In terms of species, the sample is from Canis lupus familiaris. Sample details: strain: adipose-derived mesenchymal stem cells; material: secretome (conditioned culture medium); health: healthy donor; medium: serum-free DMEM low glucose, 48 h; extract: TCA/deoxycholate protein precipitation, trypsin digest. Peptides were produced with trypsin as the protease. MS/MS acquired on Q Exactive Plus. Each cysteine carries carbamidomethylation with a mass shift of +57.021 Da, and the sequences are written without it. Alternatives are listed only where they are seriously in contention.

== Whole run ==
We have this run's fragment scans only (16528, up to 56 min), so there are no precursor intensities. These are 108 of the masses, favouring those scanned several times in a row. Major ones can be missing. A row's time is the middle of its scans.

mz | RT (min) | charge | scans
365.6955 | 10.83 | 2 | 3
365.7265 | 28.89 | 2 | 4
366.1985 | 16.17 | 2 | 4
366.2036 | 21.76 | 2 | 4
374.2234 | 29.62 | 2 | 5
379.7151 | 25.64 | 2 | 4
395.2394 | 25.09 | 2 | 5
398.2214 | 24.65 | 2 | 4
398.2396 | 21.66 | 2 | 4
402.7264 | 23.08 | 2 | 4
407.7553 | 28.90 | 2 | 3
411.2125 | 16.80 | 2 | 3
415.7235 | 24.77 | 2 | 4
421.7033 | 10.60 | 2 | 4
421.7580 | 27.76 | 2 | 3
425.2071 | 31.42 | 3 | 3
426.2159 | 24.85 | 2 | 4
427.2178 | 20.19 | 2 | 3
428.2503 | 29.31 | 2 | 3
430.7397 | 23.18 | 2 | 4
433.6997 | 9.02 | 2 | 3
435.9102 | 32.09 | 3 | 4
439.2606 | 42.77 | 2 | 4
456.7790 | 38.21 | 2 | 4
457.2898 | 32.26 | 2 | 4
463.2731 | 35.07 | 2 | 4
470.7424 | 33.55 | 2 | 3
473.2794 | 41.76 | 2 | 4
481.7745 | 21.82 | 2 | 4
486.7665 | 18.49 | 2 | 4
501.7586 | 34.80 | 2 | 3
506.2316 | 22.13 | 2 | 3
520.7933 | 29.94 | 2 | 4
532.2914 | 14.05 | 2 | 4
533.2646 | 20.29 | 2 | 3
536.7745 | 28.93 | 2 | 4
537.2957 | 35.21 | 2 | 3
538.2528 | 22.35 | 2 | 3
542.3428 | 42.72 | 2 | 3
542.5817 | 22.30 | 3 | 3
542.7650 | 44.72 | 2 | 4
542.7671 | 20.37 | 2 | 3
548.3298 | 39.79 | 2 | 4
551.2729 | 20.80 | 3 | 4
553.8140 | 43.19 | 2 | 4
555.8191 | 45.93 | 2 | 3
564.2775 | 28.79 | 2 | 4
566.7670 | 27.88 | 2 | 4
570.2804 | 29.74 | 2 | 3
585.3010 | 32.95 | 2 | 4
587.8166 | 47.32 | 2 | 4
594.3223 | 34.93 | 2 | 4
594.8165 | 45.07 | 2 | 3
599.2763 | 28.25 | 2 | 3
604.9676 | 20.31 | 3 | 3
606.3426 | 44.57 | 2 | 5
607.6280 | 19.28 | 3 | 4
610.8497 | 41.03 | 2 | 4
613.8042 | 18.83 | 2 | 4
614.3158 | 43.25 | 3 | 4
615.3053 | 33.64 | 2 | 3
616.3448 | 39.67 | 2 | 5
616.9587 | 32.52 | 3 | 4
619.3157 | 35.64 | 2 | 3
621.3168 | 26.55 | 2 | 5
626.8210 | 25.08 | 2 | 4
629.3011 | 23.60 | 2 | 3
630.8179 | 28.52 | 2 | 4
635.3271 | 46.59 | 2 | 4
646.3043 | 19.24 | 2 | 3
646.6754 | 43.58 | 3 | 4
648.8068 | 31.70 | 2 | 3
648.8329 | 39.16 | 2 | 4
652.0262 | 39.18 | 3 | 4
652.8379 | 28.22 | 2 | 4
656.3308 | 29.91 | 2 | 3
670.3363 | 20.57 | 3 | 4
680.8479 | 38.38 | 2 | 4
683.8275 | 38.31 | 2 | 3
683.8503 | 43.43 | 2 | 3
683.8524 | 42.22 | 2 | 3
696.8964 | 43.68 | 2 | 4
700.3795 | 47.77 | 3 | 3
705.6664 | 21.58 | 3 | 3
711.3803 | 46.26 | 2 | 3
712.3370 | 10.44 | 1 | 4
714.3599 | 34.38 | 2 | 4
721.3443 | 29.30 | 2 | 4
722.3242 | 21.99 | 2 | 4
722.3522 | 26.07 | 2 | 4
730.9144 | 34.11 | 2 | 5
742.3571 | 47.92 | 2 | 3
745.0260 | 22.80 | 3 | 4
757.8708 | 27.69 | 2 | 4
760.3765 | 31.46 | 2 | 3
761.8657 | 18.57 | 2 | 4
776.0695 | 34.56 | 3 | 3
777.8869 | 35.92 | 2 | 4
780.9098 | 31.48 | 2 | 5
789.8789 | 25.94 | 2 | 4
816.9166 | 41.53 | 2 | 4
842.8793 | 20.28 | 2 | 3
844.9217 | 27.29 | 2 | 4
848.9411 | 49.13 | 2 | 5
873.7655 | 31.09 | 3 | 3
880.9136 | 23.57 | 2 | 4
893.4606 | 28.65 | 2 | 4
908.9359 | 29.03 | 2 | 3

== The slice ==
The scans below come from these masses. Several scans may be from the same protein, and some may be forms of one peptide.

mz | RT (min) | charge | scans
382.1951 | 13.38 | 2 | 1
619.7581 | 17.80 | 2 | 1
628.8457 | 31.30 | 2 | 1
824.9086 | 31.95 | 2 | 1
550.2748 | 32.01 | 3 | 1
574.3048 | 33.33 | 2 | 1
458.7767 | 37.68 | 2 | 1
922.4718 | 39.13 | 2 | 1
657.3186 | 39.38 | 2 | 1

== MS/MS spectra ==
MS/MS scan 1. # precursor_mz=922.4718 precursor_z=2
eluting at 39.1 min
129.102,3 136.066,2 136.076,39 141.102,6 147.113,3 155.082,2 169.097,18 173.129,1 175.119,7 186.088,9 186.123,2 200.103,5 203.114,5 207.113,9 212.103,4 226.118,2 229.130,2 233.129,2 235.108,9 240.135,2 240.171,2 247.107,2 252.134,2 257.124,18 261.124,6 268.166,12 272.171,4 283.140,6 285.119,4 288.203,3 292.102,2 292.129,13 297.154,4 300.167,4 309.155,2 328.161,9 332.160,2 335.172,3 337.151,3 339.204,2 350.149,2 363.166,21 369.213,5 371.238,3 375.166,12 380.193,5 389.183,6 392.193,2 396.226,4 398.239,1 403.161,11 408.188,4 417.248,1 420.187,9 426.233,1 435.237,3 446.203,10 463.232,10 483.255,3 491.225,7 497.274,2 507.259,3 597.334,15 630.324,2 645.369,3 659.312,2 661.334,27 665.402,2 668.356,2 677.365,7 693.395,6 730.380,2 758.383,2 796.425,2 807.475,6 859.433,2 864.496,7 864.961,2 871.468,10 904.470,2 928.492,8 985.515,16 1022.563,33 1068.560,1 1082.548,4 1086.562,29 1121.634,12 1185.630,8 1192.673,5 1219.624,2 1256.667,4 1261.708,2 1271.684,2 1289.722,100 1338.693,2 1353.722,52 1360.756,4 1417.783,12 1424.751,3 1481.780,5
Suggested sequence: YAQGAPAVTGGPIPEM(+15.99)LR (confidence 99%)
Source protein: Cathepsin D (CTSD, Q4LAL9)
Fragment ions:
  1289.722 y(13)-CH4SO+
  1353.722 y(13)+
  136.076 imm. Y
  1022.563 y(10)-CH4SO+
  1086.562 y(10)+
  661.334 y(5)+
  363.166 b(3)+
  257.124 int. AQG
  985.515 y(9)+
  597.334 y(5)-CH4SO+
  1417.783 y(15)-CH4SO+
  268.166 int. PAV
  1121.634 y(11)-CH4SO+
  403.161 b(4)-NH3+
  871.468 y(7)+
  463.232 a(5)+
  207.113 a(2)+
  328.161 int. AQGA
  235.108 b(2)+
  420.187 b(4)+
  928.492 y(8)+
  1185.630 y(11)+
  864.496 y(8)-CH4SO+
  175.119 y(1)+
  491.225 b(5)+
  677.365 y(13)++
  807.475 y(7)-CH4SO+
  369.213 int. PAVT
  1192.673 y(12)-CH4SO+
  1481.780 y(15)+
  212.103 int. GGP
  1360.756 y(14)-CH4SO+
  1256.667 y(12)+
  297.154 int. GAPA
  335.172 a(3)+
  483.255 int. PAVTGG
  435.237 y(3)+
  371.238 y(3)-CH4SO+
  288.203 y(2)+
  1424.751 y(14)+
  659.312 b(7)+
  240.135 int. APA
  226.118 int. GAP
  392.193 a(4)+
  668.356 y(13)-H2O++
  339.204 int. APAV
  859.433 b(9)+
  758.383 b(8)+
  426.233 int. PAVTG
  1068.560 y(10)-H2O+

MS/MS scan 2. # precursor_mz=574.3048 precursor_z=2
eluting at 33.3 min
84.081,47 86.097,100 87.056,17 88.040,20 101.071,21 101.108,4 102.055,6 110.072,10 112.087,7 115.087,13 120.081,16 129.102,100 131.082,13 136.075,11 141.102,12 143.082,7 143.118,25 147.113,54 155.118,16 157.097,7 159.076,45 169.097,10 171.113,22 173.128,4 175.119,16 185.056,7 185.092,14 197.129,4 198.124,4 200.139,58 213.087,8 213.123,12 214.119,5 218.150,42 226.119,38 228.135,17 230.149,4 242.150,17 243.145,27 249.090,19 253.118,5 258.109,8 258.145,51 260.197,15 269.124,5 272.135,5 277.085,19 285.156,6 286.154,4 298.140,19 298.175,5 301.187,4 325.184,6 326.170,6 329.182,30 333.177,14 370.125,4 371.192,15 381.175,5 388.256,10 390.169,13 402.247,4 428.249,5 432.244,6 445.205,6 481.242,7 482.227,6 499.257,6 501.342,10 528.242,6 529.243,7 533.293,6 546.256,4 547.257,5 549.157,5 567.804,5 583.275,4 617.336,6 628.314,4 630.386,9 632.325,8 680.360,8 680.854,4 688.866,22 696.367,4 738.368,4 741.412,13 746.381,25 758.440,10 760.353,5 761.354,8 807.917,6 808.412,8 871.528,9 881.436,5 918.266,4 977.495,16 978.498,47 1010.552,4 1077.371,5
Suggested sequence: M(+15.99)EIQEIQLK (confidence 50%); else M(+15.99)ELQEIQLK (confidence 50%)
The sequence fits with Ile and with Leu.
Source protein: Tropomyosin alpha-4 chain (A0A8C0MQ26)
Fragment ions (best match):
  86.097 imm. L/I
  129.102 y(1)-H2O+
  147.113 y(1)+
  84.081 imm. K-NH3
  101.071 imm. Q
  249.090 a(2)+
  277.085 b(2)+
  260.197 y(2)+
  390.169 b(3)+
  741.412 y(6)-NH3+
  388.256 y(3)+
  758.440 y(6)+
  501.342 y(4)+
  871.528 y(7)+
  630.386 y(5)+
  213.087 b(2)-CH4SO+
  326.170 b(3)-CH4SO+
  102.055 imm. E
  760.353 b(6)+
  101.108 imm. K
  583.275 b(5)-CH4SO+

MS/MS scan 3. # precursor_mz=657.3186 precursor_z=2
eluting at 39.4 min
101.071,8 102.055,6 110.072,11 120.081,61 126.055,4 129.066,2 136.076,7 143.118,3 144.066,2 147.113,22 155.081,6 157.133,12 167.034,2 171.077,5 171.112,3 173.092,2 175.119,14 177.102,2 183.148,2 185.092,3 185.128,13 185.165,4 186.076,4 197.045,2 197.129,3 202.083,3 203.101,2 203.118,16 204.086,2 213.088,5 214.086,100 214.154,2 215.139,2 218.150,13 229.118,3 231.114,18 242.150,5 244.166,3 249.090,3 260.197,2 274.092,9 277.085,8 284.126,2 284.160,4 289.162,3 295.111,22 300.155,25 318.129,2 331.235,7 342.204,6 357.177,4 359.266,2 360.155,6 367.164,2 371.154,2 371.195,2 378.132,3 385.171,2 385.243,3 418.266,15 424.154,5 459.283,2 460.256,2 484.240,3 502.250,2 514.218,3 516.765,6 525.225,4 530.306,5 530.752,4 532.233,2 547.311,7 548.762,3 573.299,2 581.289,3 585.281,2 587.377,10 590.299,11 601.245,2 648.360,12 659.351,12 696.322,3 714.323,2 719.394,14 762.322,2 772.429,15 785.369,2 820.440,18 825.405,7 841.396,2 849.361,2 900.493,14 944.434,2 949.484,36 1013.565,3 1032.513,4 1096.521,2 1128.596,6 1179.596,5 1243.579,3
Suggested sequence: unassigned

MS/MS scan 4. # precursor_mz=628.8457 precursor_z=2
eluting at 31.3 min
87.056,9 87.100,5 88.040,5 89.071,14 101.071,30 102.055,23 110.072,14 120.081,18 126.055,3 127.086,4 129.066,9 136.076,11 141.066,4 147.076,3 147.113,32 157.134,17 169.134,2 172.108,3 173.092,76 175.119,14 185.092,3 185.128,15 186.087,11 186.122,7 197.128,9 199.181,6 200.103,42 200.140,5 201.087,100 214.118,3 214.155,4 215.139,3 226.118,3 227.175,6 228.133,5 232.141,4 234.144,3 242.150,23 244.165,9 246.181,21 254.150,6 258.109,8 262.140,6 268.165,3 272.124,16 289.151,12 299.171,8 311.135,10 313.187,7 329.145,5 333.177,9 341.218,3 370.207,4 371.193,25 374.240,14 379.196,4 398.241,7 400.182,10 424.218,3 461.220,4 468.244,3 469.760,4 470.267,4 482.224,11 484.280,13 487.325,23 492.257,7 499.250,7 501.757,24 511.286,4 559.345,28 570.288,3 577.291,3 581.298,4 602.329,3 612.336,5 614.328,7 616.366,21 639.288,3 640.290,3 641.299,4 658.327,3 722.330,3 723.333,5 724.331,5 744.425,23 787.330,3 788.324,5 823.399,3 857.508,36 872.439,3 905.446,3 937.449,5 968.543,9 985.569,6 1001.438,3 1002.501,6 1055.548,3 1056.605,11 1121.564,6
Suggested sequence: AEAQLQELQVK (confidence 99%)
Source protein: Myosin-9 (MYH9, Q258K2)
Fragment ions:
  201.087 b(2)+
  173.092 a(2)+
  857.508 y(7)+
  147.113 y(1)+
  101.071 imm. Q
  371.193 int. LQE
  744.425 y(6)+
  102.055 imm. E
  487.325 y(4)+
  616.366 y(5)+
  246.181 y(2)+
  272.124 b(3)+
  374.240 y(3)+
  484.280 y(8)-H2O++
  1056.605 y(9)+
  311.135 int. EAQ-H2O
  400.182 b(4)+
  968.543 y(8)-NH3+
  313.187 int. AQL
  499.250 int. QLQE
  985.569 y(8)+
  329.145 int. EAQ
  370.207 int. QLQ
  341.218 int. LQV

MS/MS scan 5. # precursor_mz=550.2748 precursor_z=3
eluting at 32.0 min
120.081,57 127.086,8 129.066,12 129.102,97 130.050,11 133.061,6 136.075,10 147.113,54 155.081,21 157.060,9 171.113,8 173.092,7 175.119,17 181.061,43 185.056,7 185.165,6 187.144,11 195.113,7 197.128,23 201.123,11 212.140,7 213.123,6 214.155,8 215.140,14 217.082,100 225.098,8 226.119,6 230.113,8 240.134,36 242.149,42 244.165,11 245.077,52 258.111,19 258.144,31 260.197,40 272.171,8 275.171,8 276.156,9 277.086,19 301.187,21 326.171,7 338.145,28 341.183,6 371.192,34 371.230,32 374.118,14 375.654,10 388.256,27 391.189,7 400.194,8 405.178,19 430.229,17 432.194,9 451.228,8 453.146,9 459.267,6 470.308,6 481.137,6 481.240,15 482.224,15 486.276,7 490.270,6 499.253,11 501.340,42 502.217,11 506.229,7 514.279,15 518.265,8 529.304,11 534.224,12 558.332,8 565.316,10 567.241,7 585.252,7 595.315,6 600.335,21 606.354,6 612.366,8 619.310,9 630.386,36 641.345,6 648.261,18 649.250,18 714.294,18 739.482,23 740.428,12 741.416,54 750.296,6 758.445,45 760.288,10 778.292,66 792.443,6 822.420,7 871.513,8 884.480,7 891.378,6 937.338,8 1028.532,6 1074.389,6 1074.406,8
Suggested sequence: DEEKM(+15.99)EIQEIQLK (confidence 50%); else DEEKM(+15.99)ELQEIQLK (confidence 50%)
The sequence fits with Ile and with Leu.
Source protein: Tropomyosin alpha-4 chain (A0A8C0MQ26)
Fragment ions (best match):
  217.082 a(2)+
  129.102 y(1)-H2O+
  778.292 b(6)+
  741.416 y(6)-NH3+
  147.113 y(1)+
  245.077 b(2)+
  758.445 y(6)+
  501.340 y(4)+
  260.197 y(2)+
  630.386 y(5)+
  371.192 int. EIQ
  371.230 y(3)-NH3+
  388.256 y(3)+
  405.178 int. EKM(+15.99)
  649.250 b(5)+
  714.294 b(6)-CH4SO+
  374.118 b(3)+
  534.224 int. EEKM(+15.99)
  740.428 y(6)-H2O+
  502.217 b(4)+
  499.253 int. QEIQ
  760.288 b(6)-H2O+
  518.265 int. KM(+15.99)EI
  612.366 y(5)-H2O+
  585.252 b(5)-CH4SO+
  750.296 a(6)+
  891.378 b(7)+

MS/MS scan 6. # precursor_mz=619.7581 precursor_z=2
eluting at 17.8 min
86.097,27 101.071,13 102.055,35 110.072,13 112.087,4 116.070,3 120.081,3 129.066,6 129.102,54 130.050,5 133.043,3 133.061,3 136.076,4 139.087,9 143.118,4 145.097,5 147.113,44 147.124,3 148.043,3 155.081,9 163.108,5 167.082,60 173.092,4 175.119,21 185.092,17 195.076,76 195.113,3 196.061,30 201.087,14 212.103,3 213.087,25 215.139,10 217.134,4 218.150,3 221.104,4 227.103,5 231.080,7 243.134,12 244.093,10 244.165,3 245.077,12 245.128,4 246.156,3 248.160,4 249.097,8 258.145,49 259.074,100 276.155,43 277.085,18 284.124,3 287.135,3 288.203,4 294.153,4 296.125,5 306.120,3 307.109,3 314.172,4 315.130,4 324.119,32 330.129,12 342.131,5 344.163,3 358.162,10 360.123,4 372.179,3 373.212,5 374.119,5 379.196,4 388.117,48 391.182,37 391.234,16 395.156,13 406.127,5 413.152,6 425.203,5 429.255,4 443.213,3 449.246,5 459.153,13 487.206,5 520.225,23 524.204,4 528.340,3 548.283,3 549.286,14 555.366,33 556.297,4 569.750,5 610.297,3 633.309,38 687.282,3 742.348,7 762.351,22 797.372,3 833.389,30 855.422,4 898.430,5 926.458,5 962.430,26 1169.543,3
Suggested sequence: EM(+15.99)EAELEDEK (confidence 99%)
Source protein: Myosin-9 (MYH9, Q258K2)
Fragment ions:
  259.074 b(2)-H2O+
  129.102 y(1)-H2O+
  258.145 y(2)-H2O+
  388.117 b(3)-H2O+
  147.113 y(1)+
  276.155 y(2)+
  633.309 y(5)+
  391.182 y(3)+
  102.055 a(1)+
  833.389 y(7)+
  86.097 imm. L/I
  962.430 y(8)+
  213.087 b(2)-CH4SO+
  520.225 y(4)+
  762.351 y(6)+
  277.085 b(2)+
  201.087 int. EA
  459.153 b(4)-H2O+
  245.077 int. ED
  330.129 int. EAE
  243.134 int. EL
  358.162 int. LED
  215.139 int. EL-CO
  487.206 int. ELED
  342.131 b(3)-CH4SO+
  406.127 b(3)+
  374.119 int. EDE
  314.172 int. AEL
  173.092 int. EA-CO
  443.213 int. EAEL
  372.179 int. ELE

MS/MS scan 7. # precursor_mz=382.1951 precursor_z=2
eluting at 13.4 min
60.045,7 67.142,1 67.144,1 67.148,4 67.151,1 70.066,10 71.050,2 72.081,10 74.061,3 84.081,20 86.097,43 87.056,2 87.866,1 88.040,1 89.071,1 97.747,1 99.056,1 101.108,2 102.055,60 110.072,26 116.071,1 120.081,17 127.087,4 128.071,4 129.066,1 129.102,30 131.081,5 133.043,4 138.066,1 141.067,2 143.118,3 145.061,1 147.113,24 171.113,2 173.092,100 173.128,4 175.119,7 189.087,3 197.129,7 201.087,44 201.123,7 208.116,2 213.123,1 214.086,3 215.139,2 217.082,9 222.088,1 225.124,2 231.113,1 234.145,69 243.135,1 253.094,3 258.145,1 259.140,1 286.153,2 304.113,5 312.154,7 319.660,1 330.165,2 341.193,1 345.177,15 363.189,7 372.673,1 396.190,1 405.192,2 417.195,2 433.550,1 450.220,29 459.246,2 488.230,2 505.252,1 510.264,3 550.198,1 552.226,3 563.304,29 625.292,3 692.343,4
Suggested sequence: AELSESK (confidence 99%)
Source protein: Tropomyosin alpha-4 chain (A0A8C0MQ26)
Fragment ions:
  173.092 a(2)+
  234.145 y(2)+
  102.055 imm. E
  201.087 b(2)+
  86.097 imm. L/I
  129.102 y(1)-H2O+
  450.220 y(4)+
  563.304 y(5)+
  147.113 y(1)+
  84.081 imm. K-NH3
  345.177 y(3)-H2O+
  217.082 int. SE
  60.045 imm. S
  363.189 y(3)+
  312.154 int. ELS-H2O
  201.123 int. LS
  304.113 int. SES
  692.343 y(6)+
  173.128 int. LS-CO
  189.087 int. SE-CO
  225.124 int. EL-H2O
  330.165 int. ELS
  101.108 imm. K
  215.139 int. EL-CO
  417.195 int. LSES
  243.135 int. EL

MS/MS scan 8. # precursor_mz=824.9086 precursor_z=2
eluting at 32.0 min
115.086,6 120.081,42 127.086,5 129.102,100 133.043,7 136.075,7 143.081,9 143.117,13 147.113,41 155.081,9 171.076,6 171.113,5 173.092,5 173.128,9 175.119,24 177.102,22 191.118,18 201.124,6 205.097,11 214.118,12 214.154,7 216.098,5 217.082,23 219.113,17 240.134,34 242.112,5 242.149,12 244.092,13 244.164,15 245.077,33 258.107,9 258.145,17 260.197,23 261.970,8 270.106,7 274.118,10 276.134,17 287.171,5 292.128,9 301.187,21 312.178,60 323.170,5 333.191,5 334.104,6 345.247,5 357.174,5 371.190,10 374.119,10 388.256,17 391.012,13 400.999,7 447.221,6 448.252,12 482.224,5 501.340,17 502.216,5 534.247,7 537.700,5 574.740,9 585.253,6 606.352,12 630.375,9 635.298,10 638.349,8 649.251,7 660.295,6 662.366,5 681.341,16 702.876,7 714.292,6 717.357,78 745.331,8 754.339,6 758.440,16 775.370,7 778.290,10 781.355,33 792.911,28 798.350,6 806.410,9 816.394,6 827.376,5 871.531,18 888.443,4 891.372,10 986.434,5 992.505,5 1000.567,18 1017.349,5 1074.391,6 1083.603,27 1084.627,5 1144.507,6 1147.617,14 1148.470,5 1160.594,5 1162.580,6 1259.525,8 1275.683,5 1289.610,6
Suggested sequence: DEEKM(+15.99)EIQEIQLK (confidence 50%); else DEEKM(+15.99)ELQEIQLK (confidence 50%)
The sequence fits with Ile and with Leu.
Source protein: Tropomyosin alpha-4 chain (A0A8C0MQ26)
Fragment ions (best match):
  129.102 y(1)-H2O+
  147.113 y(1)+
  245.077 b(2)+
  792.911 precursor-CH4SO++
  1083.603 y(9)-CH4SO+
  260.197 y(2)+
  217.082 a(2)+
  1000.567 y(8)+
  871.531 y(7)+
  501.340 y(4)+
  388.256 y(3)+
  758.440 y(6)+
  1147.617 y(9)+
  606.352 y(10)-CH4SO++
  371.190 int. EIQ
  778.290 b(6)+
  891.372 b(7)+
  374.119 b(3)+
  630.375 y(5)+
  574.740 b(9)++
  638.349 y(10)++
  649.251 b(5)+
  702.876 y(11)++
  714.292 b(6)-CH4SO+
  585.253 b(5)-CH4SO+
  816.394 precursor-NH3++
  1148.470 b(9)+
  827.376 b(7)-CH4SO+
  1275.683 y(10)+
  502.216 b(4)+

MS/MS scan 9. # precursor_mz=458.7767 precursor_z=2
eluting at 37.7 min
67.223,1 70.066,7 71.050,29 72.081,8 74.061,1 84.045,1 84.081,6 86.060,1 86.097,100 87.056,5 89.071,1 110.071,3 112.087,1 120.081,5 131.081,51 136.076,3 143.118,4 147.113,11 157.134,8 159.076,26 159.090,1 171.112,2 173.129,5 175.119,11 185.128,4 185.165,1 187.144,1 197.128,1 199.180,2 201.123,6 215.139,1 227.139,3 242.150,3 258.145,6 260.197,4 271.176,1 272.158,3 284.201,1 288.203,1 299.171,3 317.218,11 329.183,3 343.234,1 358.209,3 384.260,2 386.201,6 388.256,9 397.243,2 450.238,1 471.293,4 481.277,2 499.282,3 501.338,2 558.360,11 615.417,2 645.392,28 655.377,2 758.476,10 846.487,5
Suggested sequence: SALSGLAGIK (confidence 99%)
Source protein: Cathepsin D (CTSD, Q4LAL9)
Fragment ions:
  86.097 imm. L/I
  131.081 a(2)+
  645.392 y(7)+
  159.076 b(2)+
  558.360 y(6)+
  317.218 y(3)+
  147.113 y(1)+
  758.476 y(8)+
  388.256 y(4)+
  157.134 int. AL-CO
  201.123 int. LS
  258.145 int. LSG
  84.081 imm. K-NH3
  173.129 int. LS-CO
  260.197 y(2)+
  185.128 int. AL
  143.118 int. GL-CO
  299.171 int. GLAG
  272.158 b(3)+
  329.183 int. ALSG
  242.150 int. GLA
  171.112 int. GL
  501.338 y(5)+

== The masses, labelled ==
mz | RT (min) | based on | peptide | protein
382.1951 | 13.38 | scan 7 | AELSESK | Tropomyosin alpha-4 chain (A0A8C0MQ26)
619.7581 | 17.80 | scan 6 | EM(+15.99)EAELEDEK | MYH9
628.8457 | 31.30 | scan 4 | AEAQLQELQVK | MYH9
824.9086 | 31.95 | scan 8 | DEEKM(+15.99)EIQEIQLK (I or L uncertain) | Tropomyosin alpha-4 chain (A0A8C0MQ26)
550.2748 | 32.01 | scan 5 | DEEKM(+15.99)EIQEIQLK (I or L uncertain) | Tropomyosin alpha-4 chain (A0A8C0MQ26)
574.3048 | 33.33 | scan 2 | M(+15.99)EIQEIQLK (I or L uncertain) | Tropomyosin alpha-4 chain (A0A8C0MQ26)
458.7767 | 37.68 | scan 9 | SALSGLAGIK | CTSD
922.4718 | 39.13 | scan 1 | YAQGAPAVTGGPIPEM(+15.99)LR | CTSD
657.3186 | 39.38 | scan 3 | unlabelled | -

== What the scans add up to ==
- Scans 1 and 9: 2 peptides of Cathepsin D (CTSD, Q4LAL9). These scans cover residues 55-72 and 162-171 of its 410 residues.
- Scans 2, 5, 7 and 8: 3 peptides of Tropomyosin alpha-4 chain (A0A8C0MQ26). These scans cover residues 263-275 and 309-315 of its 410 residues.
- Scans 4 and 6: 2 peptides of Myosin-9 (MYH9, Q258K2). These scans cover residues 1250-1260 and 1593-1602 of its 1960 residues.